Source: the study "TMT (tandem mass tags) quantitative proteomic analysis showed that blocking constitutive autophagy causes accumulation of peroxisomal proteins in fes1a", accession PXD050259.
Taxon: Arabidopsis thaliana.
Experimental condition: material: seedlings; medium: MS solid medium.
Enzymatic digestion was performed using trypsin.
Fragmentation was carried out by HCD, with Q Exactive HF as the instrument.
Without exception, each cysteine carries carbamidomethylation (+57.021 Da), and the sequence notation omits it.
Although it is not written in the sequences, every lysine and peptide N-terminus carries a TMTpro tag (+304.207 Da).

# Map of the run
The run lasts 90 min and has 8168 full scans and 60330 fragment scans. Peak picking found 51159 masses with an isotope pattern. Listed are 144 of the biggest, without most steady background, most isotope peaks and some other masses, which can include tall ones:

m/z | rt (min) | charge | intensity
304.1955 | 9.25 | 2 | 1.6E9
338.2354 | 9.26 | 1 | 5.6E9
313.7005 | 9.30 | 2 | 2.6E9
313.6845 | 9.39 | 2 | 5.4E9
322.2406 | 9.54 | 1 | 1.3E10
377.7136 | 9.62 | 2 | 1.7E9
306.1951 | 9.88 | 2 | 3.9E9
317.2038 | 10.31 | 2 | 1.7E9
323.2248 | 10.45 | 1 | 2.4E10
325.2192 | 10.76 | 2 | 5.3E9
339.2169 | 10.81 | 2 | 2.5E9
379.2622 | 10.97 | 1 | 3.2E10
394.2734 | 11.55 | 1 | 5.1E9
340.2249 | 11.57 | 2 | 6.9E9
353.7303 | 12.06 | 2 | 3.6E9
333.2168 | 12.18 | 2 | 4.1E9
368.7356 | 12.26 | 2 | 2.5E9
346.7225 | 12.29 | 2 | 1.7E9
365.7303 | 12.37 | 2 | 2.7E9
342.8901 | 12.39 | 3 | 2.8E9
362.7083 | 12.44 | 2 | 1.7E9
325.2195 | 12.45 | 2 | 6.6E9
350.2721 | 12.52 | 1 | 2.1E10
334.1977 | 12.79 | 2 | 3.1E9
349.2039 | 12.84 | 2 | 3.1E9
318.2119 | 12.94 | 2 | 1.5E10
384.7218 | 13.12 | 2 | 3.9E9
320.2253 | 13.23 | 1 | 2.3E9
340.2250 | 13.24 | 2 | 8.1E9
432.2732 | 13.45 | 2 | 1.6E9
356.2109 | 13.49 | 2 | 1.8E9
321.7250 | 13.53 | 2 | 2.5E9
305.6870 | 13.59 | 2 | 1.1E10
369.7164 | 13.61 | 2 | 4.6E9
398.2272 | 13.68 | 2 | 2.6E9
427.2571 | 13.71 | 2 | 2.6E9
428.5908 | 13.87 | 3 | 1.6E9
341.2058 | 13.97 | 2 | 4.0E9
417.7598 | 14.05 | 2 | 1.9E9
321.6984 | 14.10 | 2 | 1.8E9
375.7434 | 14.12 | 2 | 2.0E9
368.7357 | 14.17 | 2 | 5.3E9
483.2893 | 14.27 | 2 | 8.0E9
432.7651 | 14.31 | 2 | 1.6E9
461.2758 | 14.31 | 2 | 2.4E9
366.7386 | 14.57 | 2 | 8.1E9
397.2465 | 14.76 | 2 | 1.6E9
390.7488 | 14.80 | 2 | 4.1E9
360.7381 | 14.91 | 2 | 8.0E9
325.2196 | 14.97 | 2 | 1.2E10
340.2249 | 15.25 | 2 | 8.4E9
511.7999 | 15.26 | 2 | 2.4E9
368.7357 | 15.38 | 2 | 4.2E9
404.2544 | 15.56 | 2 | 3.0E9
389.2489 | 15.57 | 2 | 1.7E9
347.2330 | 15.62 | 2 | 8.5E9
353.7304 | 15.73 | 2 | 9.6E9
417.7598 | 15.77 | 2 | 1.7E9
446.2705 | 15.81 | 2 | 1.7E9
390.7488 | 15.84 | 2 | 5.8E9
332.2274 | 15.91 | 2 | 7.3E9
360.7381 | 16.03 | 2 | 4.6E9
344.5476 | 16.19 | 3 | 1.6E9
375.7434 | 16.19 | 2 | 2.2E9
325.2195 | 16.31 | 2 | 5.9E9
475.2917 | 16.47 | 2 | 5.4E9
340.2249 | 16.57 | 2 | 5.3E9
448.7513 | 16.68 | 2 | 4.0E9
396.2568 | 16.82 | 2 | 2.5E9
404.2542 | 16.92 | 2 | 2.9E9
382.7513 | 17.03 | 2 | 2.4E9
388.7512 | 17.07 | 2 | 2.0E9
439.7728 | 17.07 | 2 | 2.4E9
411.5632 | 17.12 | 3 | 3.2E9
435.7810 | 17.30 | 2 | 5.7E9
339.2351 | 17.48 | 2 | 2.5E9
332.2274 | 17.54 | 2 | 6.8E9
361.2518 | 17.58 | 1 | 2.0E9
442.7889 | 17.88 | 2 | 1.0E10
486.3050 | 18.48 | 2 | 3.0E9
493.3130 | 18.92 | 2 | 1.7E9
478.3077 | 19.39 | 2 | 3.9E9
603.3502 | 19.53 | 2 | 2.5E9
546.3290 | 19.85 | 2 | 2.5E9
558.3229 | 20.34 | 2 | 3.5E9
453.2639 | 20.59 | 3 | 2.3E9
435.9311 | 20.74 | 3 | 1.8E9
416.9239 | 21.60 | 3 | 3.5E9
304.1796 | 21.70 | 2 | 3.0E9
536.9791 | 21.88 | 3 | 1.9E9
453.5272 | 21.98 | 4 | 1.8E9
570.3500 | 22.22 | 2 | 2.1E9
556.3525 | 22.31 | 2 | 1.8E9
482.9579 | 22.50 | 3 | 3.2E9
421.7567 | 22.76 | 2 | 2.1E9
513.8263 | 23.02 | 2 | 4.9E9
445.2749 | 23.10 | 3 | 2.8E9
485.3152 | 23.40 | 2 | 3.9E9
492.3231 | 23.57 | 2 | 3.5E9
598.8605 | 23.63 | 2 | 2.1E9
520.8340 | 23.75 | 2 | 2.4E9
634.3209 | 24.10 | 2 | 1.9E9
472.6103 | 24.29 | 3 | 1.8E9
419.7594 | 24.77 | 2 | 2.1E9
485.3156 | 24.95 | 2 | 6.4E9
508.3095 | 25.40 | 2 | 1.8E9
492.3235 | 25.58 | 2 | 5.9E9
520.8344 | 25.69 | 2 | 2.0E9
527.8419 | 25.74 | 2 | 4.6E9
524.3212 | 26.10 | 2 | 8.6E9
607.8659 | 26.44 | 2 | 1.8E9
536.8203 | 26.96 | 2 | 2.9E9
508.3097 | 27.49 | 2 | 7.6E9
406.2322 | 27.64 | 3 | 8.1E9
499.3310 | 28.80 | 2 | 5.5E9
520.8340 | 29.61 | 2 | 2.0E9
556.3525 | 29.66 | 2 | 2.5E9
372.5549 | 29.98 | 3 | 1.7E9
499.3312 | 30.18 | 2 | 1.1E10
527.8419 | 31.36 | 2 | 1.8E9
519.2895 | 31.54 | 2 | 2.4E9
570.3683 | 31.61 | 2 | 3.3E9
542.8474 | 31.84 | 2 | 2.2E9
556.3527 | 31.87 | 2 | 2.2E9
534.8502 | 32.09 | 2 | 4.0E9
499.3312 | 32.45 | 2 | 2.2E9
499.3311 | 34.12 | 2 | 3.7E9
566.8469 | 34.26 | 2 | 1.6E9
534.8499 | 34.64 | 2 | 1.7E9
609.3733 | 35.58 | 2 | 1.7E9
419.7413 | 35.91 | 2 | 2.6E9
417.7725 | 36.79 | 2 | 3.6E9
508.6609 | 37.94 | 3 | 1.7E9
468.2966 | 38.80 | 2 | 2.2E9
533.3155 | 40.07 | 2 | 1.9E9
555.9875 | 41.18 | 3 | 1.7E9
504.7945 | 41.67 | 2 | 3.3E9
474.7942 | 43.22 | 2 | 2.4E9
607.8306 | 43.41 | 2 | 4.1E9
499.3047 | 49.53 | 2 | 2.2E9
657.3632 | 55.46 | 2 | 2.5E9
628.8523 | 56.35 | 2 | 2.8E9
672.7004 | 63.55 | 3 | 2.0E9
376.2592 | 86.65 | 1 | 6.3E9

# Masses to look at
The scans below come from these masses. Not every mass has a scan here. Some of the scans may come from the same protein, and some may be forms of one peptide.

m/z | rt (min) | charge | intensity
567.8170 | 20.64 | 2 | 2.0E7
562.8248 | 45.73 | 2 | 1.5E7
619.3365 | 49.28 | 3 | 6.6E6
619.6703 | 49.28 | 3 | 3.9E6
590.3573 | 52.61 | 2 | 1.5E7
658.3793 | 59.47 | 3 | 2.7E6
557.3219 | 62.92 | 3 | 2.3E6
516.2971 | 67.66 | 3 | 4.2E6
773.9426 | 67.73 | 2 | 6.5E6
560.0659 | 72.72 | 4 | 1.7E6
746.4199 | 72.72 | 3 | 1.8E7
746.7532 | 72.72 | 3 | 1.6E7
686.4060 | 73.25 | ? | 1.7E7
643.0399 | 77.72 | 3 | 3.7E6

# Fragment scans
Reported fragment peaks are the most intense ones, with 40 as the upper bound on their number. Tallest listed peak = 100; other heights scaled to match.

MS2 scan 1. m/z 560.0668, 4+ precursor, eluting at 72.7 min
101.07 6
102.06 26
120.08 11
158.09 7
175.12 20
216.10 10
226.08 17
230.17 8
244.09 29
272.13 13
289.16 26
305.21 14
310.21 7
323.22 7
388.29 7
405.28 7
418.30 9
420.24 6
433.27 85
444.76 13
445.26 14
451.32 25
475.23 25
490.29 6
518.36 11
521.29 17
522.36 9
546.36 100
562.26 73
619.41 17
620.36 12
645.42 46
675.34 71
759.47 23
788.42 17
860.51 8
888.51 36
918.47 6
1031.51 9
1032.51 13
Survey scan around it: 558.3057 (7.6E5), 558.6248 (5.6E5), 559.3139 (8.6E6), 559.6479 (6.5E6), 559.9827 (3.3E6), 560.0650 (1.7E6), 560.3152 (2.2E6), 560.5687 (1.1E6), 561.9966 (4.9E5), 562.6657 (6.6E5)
Candidate sequences:
- DTVQCVEIAIANPAK - 0.90
From: UDP-sulfoquinovose synthase, chloroplastic (SQD1, O48917)
Assignments:
101.07 6 Imm-Q
102.06 26 Imm-E
120.08 11 ?
158.09 7 ?
175.12 20 ?
216.10 10 ?
226.08 17 ?
230.17 8 ?
244.09 29 ?
272.13 13 ?
289.16 26 ?
305.21 14 tag ion
310.21 7 y3++
323.22 7 ?
388.29 7 ?
405.28 7 ?
418.30 9 ?
420.24 6 b1+
433.27 85 ?
444.76 13 ?
445.26 14 ?
451.32 25 y1+
475.23 25 ?
490.29 6 ?
518.36 11 ?
521.29 17 b2+
522.36 9 y2+
546.36 100 ?
562.26 73 ?
619.41 17 y3+
620.36 12 b3+
645.42 46 ?
675.34 71 ?
759.47 23 ?
788.42 17 ?
860.51 8 ?
888.51 36 ?
918.47 6 ?
1031.51 9 ?
1032.51 13 ?
Further peaks fit a co-eluting peptide: QLVNEIISGENR, charge 3, m/z 559.31; its peaks: 175.12 [y1+], 289.16 [y2+], 475.23 [y4+], 546.36 [b2+], 562.26 [y5+], 645.42 [b3+], 675.34 [y6+], 759.47 [b4+], 788.42 [y7+], 888.51 [b5+], 1031.51 [y9+]

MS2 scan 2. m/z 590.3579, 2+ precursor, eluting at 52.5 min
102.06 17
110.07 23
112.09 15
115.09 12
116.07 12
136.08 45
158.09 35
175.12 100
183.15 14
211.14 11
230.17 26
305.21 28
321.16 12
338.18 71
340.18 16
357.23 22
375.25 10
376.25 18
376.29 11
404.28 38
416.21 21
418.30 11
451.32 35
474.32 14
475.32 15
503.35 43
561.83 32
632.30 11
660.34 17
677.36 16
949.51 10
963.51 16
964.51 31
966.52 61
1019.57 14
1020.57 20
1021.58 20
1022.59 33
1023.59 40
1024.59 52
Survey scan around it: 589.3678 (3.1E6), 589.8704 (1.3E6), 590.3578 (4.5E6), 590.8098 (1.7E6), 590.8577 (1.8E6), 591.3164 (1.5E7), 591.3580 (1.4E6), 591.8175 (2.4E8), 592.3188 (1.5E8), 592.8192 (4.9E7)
Candidate sequences:
- VVPIEYR - 0.95
From: 60S ribosomal export protein NMD3 (AT9943_LOCUS6298, A0A7G2EB84)
Assignments:
102.06 17 Imm-E
110.07 23 ?
112.09 15 Imm-R-NH3
115.09 12 ?
116.07 12 ?
136.08 45 Imm-Y
158.09 35 y1-NH3+
175.12 100 y1+
183.15 14 ?
211.14 11 ?
230.17 26 ?
305.21 28 tag ion
321.16 12 y2-NH3+
338.18 71 y2+
340.18 16 internal-PIE
357.23 22 ?
375.25 10 ?
376.25 18 ?
376.29 11 a1+
404.28 38 b1+
416.21 21 ?
418.30 11 ?
451.32 35 ?
474.32 14 ?
475.32 15 ?
503.35 43 b2+
561.83 32 ?
632.30 11 ?
660.34 17 y5-NH3+
677.36 16 y5+
949.51 10 ?
963.51 16 ?
964.51 31 ?
966.52 61 ?
1019.57 14 ?
1020.57 20 ?
1021.58 20 ?
1022.59 33 ?
1023.59 40 ?
1024.59 52 ?

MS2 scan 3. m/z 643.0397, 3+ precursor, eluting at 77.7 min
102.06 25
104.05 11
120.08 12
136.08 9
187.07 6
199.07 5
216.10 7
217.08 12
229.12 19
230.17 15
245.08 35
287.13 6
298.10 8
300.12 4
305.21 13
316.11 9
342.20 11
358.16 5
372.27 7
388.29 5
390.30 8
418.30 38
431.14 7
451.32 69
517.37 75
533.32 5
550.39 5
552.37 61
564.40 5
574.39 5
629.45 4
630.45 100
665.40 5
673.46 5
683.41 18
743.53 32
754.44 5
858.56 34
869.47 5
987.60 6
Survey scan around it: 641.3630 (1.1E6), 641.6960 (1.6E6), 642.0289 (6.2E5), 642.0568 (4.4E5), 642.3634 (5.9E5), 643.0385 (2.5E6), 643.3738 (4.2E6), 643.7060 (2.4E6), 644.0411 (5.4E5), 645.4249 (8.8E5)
Candidate sequences:
- LVLLDEADAMTK - 0.99
From: Replication factor C subunit 5 (RFC5, Q9CAQ8)
Assignments:
102.06 25 Imm-E
104.05 11 Imm-M
120.08 12 ?
136.08 9 ?
187.07 6 internal-AD
199.07 5 ?
216.10 7 ?
217.08 12 internal-DE-CO
229.12 19 internal-LD
230.17 15 ?
245.08 35 internal-DE
287.13 6 ?
298.10 8 internal-DEA-H2O
300.12 4 ?
305.21 13 tag ion
316.11 9 internal-DEA
342.20 11 internal-LLD
358.16 5 internal-LDE
372.27 7 ?
388.29 5 ?
390.30 8 a1+
418.30 38 b1+
431.14 7 internal-DEAD
451.32 69 y1+
517.37 75 b2+
533.32 5 ?
550.39 5 ?
552.37 61 y2+
564.40 5 ?
574.39 5 ?
629.45 4 ?
630.45 100 b3+
665.40 5 y3-H2O+
673.46 5 ?
683.41 18 y3+
743.53 32 b4+
754.44 5 y4+
858.56 34 b5+
869.47 5 y5+
987.60 6 b6+

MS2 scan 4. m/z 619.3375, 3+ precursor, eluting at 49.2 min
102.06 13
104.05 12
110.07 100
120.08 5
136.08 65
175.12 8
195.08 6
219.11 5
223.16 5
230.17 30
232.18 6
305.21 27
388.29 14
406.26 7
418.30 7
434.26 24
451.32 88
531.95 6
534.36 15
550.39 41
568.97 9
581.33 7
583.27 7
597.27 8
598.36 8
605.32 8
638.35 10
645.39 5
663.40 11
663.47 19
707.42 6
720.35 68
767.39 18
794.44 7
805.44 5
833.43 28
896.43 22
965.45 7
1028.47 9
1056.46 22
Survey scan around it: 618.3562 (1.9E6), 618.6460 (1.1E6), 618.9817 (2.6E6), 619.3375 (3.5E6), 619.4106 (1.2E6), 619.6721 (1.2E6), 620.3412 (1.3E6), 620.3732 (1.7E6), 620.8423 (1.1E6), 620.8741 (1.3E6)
Candidate sequences:
- EFGEECHLVK - 0.99
From: UDP-sulfoquinovose synthase, chloroplastic (SQD1, O48917)
Assignments:
102.06 13 Imm-E
104.05 12 ?
110.07 100 Imm-H
120.08 5 Imm-F
136.08 65 ?
175.12 8 ?
195.08 6 ?
219.11 5 ?
223.16 5 ?
230.17 30 ?
232.18 6 ?
305.21 27 tag ion
388.29 14 ?
406.26 7 a1+
418.30 7 ?
434.26 24 b1+
451.32 88 y1+
531.95 6 ?
534.36 15 ?
550.39 41 y2+
568.97 9 ?
581.33 7 b2+
583.27 7 ?
597.27 8 b7++
598.36 8 ?
605.32 8 ?
638.35 10 b3+
645.39 5 ?
663.40 11 ?
663.47 19 y3+
707.42 6 ?
720.35 68 ?
767.39 18 b4+
794.44 7 ?
805.44 5 ?
833.43 28 ?
896.43 22 b5+
965.45 7 ?
1028.47 9 a6+
1056.46 22 b6+

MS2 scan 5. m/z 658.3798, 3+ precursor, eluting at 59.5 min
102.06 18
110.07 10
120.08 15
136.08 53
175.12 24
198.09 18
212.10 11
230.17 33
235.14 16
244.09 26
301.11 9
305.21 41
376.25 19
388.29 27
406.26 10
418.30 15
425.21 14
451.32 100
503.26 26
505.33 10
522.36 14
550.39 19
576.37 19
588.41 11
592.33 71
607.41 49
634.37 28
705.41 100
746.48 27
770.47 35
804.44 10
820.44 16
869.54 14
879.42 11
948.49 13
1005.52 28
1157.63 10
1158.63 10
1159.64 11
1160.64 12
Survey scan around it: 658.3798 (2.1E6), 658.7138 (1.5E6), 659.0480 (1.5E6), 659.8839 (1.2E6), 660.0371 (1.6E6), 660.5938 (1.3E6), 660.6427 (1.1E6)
Candidate sequences:
- ATDLN(+0.98)QGVVYGVK - 0.99
From: UDP-sulfoquinovose synthase, chloroplastic (SQD1, O48917)
Assignments:
102.06 18 ?
110.07 10 ?
120.08 15 ?
136.08 53 Imm-Y
175.12 24 ?
198.09 18 ?
212.10 11 ?
230.17 33 ?
235.14 16 ?
244.09 26 internal-N(+0.98)Q
301.11 9 internal-N(+0.98)QG
305.21 41 tag ion
376.25 19 b1+
388.29 27 ?
406.26 10 ?
418.30 15 ?
425.21 14 ?
451.32 100 y1+
503.26 26 ?
505.33 10 ?
522.36 14 ?
550.39 19 y2+
576.37 19 ?
588.41 11 ?
592.33 71 b3+
607.41 49 y3+
634.37 28 ?
705.41 100 b4+
746.48 27 ?
770.47 35 y4+
804.44 10 ?
820.44 16 b5+
869.54 14 y5+
879.42 11 ?
948.49 13 b6+
1005.52 28 b7+
1157.63 10 ?
1158.63 10 ?
1159.64 11 ?
1160.64 12 ?

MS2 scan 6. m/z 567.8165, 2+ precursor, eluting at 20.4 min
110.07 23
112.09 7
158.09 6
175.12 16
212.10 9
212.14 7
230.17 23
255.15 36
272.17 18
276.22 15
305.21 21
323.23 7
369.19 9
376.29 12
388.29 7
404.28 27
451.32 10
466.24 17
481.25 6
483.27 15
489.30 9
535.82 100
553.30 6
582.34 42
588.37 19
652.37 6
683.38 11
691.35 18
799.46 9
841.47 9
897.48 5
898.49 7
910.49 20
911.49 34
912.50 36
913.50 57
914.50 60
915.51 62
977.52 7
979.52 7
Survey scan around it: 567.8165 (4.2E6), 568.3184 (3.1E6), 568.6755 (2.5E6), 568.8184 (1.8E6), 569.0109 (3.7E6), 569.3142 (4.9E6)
Candidate sequences:
- M(+15.99)TVPNPR - 0.99
From: UDP-sulfoquinovose synthase, chloroplastic (SQD1, O48917)
Assignments:
110.07 23 ?
112.09 7 Imm-R-NH3
158.09 6 y1-NH3+
175.12 16 y1+
212.10 9 ?
212.14 7 ?
230.17 23 ?
255.15 36 y2-NH3+
272.17 18 y2+
276.22 15 ?
305.21 21 tag ion
323.23 7 ?
369.19 9 y3-NH3+
376.29 12 ?
388.29 7 ?
404.28 27 ?
451.32 10 ?
466.24 17 y4-NH3+
481.25 6 ?
483.27 15 y4+
489.30 9 b2-CH4SO+
535.82 100 precursor-CH4SO++
553.30 6 b2+
582.34 42 y5+
588.37 19 b3-CH4SO+
652.37 6 b3+
683.38 11 y6+
691.35 18 ?
799.46 9 b5-CH4SO+
841.47 9 ?
897.48 5 ?
898.49 7 ?
910.49 20 ?
911.49 34 ?
912.50 36 ?
913.50 57 ?
914.50 60 ?
915.51 62 ?
977.52 7 ?
979.52 7 ?

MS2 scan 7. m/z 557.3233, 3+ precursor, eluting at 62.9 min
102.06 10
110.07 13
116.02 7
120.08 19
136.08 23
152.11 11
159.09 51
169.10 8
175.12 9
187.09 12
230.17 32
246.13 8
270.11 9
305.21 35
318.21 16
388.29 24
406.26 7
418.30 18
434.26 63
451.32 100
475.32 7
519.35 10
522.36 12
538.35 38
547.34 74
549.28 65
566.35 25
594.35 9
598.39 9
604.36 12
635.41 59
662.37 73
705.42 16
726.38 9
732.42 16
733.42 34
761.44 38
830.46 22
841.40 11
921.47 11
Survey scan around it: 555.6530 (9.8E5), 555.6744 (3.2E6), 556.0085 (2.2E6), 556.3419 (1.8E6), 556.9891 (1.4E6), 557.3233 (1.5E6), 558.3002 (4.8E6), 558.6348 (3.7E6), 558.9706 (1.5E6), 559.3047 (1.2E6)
Candidate sequences:
- EDLVCLPSK with an M+1 precursor - 0.99
From: 60S ribosomal export protein NMD3 (AT9943_LOCUS6298, A0A7G2EB84)
Assignments:
102.06 10 Imm-E
110.07 13 ?
116.02 7 ?
120.08 19 ?
136.08 23 ?
152.11 11 ?
159.09 51 ?
169.10 8 ?
175.12 9 ?
187.09 12 ?
230.17 32 ?
246.13 8 ?
270.11 9 ?
305.21 35 tag ion
318.21 16 y3++
388.29 24 ?
406.26 7 a1+
418.30 18 ?
434.26 63 b1+
451.32 100 y1+
475.32 7 ?
519.35 10 ?
522.36 12 ?
538.35 38 y2+
547.34 74 ?
549.28 65 b2+
566.35 25 ?
594.35 9 ?
598.39 9 ?
604.36 12 ?
635.41 59 y3+
662.37 73 b3+
705.42 16 ?
726.38 9 ?
732.42 16 ?
733.42 34 ?
761.44 38 b4+
830.46 22 ?
841.40 11 ?
921.47 11 b5+

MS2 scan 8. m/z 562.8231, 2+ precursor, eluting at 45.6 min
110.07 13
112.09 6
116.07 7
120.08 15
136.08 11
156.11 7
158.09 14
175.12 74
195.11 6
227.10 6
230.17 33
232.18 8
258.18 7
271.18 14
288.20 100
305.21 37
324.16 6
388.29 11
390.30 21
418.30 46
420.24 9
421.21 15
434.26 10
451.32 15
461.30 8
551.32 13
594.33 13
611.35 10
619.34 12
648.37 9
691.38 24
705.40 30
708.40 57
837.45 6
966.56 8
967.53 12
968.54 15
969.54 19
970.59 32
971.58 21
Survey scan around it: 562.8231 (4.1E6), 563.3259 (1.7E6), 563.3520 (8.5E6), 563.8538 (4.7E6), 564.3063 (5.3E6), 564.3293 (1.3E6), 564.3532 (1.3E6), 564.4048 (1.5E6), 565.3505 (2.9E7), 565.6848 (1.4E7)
Candidate sequences:
- DAQFALR - 0.95
From: Replication factor C subunit 5 (RFC5, Q9CAQ8) (or a close relative)
Assignments:
110.07 13 ?
112.09 6 Imm-R-NH3
116.07 7 ?
120.08 15 Imm-F
136.08 11 ?
156.11 7 ?
158.09 14 y1-NH3+
175.12 74 y1+
195.11 6 ?
227.10 6 ?
230.17 33 ?
232.18 8 ?
258.18 7 ?
271.18 14 y2-NH3+
288.20 100 y2+
305.21 37 tag ion
324.16 6 ?
388.29 11 ?
390.30 21 ?
418.30 46 ?
420.24 9 b1+
421.21 15 ?
434.26 10 ?
451.32 15 ?
461.30 8 ?
551.32 13 ?
594.33 13 ?
611.35 10 ?
619.34 12 b3+
648.37 9 ?
691.38 24 ?
705.40 30 y6+
708.40 57 ?
837.45 6 b5+
966.56 8 ?
967.53 12 ?
968.54 15 ?
969.54 19 ?
970.59 32 ?
971.58 21 ?

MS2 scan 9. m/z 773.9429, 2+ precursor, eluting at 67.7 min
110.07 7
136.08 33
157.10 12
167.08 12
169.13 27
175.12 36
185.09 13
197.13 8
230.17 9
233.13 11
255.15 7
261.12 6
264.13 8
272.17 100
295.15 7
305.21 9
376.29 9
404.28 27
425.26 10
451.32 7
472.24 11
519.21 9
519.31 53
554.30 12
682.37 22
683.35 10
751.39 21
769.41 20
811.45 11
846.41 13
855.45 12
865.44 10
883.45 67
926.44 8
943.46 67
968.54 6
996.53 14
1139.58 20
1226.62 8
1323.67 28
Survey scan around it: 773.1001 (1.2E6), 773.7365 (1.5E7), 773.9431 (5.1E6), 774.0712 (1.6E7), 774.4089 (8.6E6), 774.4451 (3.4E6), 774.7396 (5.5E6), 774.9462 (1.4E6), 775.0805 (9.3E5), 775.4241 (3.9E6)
Candidate sequences:
- VSDNITLLDPR - 0.85
From: 60S ribosomal export protein NMD3 (AT9943_LOCUS6298, A0A7G2EB84)
Assignments:
110.07 7 ?
136.08 33 ?
157.10 12 ?
167.08 12 ?
169.13 27 ?
175.12 36 y1+
185.09 13 ?
197.13 8 ?
230.17 9 ?
233.13 11 ?
255.15 7 y2-NH3+
261.12 6 ?
264.13 8 ?
272.17 100 y2+
295.15 7 ?
305.21 9 tag ion
376.29 9 a1+
404.28 27 b1+
425.26 10 ?
451.32 7 ?
472.24 11 ?
519.21 9 ?
519.31 53 ?
554.30 12 ?
682.37 22 ?
683.35 10 ?
751.39 21 ?
769.41 20 ?
811.45 11 ?
846.41 13 ?
855.45 12 ?
865.44 10 ?
883.45 67 ?
926.44 8 ?
943.46 67 ?
968.54 6 ?
996.53 14 ?
1139.58 20 ?
1226.62 8 ?
1323.67 28 ?
Further peaks fit a co-eluting peptide: VDYSNLPSPVPYEELHR, charge 3, m/z 773.74; its peaks: 425.26 [y3+], 519.31 [b2+], 554.30 [y4+], 682.37 [b3+], 683.35 [y5+], 769.41 [b4+], 846.41 [y6+], 883.45 [b5+], 943.46 [y7+], 996.53 [b6+], 1139.58 [y9+], 1226.62 [y10+], 1323.67 [y11+]

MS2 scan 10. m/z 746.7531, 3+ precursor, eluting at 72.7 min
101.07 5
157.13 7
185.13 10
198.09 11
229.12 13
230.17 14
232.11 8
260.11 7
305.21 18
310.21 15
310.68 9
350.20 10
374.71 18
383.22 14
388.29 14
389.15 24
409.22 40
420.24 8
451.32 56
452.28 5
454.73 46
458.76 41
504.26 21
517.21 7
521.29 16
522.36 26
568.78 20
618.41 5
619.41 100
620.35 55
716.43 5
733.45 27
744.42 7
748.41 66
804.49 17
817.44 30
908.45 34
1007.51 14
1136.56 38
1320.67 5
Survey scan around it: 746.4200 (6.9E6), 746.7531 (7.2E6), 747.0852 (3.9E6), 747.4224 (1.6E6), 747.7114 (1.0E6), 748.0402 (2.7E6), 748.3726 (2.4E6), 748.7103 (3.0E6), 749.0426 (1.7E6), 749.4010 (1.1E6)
Candidate sequences:
- DTVQCVEIAIANPAK with an M+1 precursor - 0.99
From: UDP-sulfoquinovose synthase, chloroplastic (SQD1, O48917)
Assignments:
101.07 5 Imm-Q
157.13 7 internal-IA-CO
185.13 10 internal-IA
198.09 11 ?
229.12 13 internal-VE
230.17 14 ?
232.11 8 internal-CV-CO
260.11 7 internal-CV
305.21 18 tag ion
310.21 15 y3++
310.68 9 ?
350.20 10 ?
374.71 18 ?
383.22 14 ?
388.29 14 ?
389.15 24 internal-CVE
409.22 40 ?
420.24 8 b1+
451.32 56 y1+
452.28 5 ?
454.73 46 ?
458.76 41 ?
504.26 21 ?
517.21 7 internal-QCVE
521.29 16 b2+
522.36 26 y2+
568.78 20 ?
618.41 5 ?
619.41 100 y3+
620.35 55 b3+
716.43 5 y4-NH3+
733.45 27 y4+
744.42 7 ?
748.41 66 b4+
804.49 17 y5+
817.44 30 ?
908.45 34 b5+
1007.51 14 b6+
1136.56 38 b7+
1320.67 5 b9+

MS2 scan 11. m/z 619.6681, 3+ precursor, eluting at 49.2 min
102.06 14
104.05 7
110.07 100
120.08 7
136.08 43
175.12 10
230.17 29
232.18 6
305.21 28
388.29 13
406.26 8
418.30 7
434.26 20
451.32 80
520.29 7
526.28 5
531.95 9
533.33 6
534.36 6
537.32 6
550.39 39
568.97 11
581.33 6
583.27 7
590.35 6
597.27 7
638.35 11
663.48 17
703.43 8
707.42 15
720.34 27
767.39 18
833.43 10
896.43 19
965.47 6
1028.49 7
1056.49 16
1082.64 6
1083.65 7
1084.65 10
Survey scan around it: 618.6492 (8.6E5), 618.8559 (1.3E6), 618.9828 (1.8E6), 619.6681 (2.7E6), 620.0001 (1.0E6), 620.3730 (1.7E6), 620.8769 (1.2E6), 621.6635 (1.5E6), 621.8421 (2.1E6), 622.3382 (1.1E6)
Candidate sequences:
- EFGEECHLVK with an M+1 precursor - 0.99
From: UDP-sulfoquinovose synthase, chloroplastic (SQD1, O48917)
Assignments:
102.06 14 Imm-E
104.05 7 ?
110.07 100 Imm-H
120.08 7 Imm-F
136.08 43 ?
175.12 10 ?
230.17 29 ?
232.18 6 ?
305.21 28 tag ion
388.29 13 ?
406.26 8 a1+
418.30 7 ?
434.26 20 b1+
451.32 80 y1+
520.29 7 ?
526.28 5 ?
531.95 9 ?
533.33 6 ?
534.36 6 ?
537.32 6 ?
550.39 39 y2+
568.97 11 ?
581.33 6 b2+
583.27 7 ?
590.35 6 ?
597.27 7 b7++
638.35 11 b3+
663.48 17 y3+
703.43 8 ?
707.42 15 ?
720.34 27 ?
767.39 18 b4+
833.43 10 ?
896.43 19 b5+
965.47 6 ?
1028.49 7 ?
1056.49 16 ?
1082.64 6 ?
1083.65 7 ?
1084.65 10 ?

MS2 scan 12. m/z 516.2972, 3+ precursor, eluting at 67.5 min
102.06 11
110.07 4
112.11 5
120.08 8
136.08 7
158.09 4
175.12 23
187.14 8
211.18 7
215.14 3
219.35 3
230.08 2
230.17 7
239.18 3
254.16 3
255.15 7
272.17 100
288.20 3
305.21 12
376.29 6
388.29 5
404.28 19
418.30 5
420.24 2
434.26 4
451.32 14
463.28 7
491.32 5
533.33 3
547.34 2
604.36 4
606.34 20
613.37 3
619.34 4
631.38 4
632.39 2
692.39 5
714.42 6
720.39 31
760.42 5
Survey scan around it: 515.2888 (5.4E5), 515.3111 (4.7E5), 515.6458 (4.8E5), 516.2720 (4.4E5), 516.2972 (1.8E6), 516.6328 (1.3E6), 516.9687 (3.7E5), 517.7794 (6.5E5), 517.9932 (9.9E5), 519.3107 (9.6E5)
Same neutral mass as scan 9, in a different charge state and at about the same time. Shared peaks include scan 9's b1+, y1+ and y2+.
Candidate sequences:
- VSDNITLLDPR - 0.99
From: 60S ribosomal export protein NMD3 (AT9943_LOCUS6298, A0A7G2EB84)
Assignments:
102.06 11 ?
110.07 4 ?
112.11 5 ?
120.08 8 ?
136.08 7 ?
158.09 4 y1-NH3+
175.12 23 y1+
187.14 8 internal-IT-CO
211.18 7 ?
215.14 3 internal-IT
219.35 3 ?
230.08 2 internal-DN
230.17 7 ?
239.18 3 ?
254.16 3 y2-H2O+
255.15 7 y2-NH3+
272.17 100 y2+
288.20 3 ?
305.21 12 tag ion
376.29 6 a1+
388.29 5 ?
404.28 19 b1+
418.30 5 ?
420.24 2 ?
434.26 4 ?
451.32 14 ?
463.28 7 ?
491.32 5 b2+
533.33 3 ?
547.34 2 ?
604.36 4 ?
606.34 20 b3+
613.37 3 y5+
619.34 4 ?
631.38 4 ?
632.39 2 ?
692.39 5 a4+
714.42 6 y6+
720.39 31 b4+
760.42 5 ?

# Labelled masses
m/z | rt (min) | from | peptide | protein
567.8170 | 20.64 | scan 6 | M(+15.99)TVPNPR | SQD1
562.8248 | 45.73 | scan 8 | DAQFALR | RFC5 (or a close relative)
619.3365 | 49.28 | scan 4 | EFGEECHLVK | SQD1
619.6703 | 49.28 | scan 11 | EFGEECHLVK with an M+1 precursor | SQD1
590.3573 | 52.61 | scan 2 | VVPIEYR | 60S ribosomal export protein NMD3 (A0A7G2EB84)
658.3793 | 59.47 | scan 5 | ATDLN(+0.98)QGVVYGVK | SQD1
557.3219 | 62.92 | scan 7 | EDLVCLPSK with an M+1 precursor | 60S ribosomal export protein NMD3 (A0A7G2EB84)
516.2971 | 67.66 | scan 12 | VSDNITLLDPR | 60S ribosomal export protein NMD3 (A0A7G2EB84)
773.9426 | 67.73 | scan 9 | VSDNITLLDPR | 60S ribosomal export protein NMD3 (A0A7G2EB84)
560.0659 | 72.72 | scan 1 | DTVQCVEIAIANPAK | SQD1
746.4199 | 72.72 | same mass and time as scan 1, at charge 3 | DTVQCVEIAIANPAK | SQD1
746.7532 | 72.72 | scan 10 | DTVQCVEIAIANPAK with an M+1 precursor | SQD1
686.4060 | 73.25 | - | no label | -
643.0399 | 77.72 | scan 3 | LVLLDEADAMTK | RFC5

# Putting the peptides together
- Scans 1, 4, 5, 6, 10 and 11: 4 peptides of UDP-sulfoquinovose synthase, chloroplastic (SQD1, O48917). These scans cover residues 216-225, 287-299, 353-367 and 404-410 of its 477 residues.
- Scans 2, 7, 9 and 12: 3 peptides of 60S ribosomal export protein NMD3 (AT9943_LOCUS6298, A0A7G2EB84). These scans cover residues 340-346, 377-385 and 402-412 of its 637 residues.
- Scans 3 and 8: 2 peptides of Replication factor C subunit 5 (RFC5, Q9CAQ8). These scans cover residues 141-159 of its 369 residues. 1 of the peptides could also come from a close relative.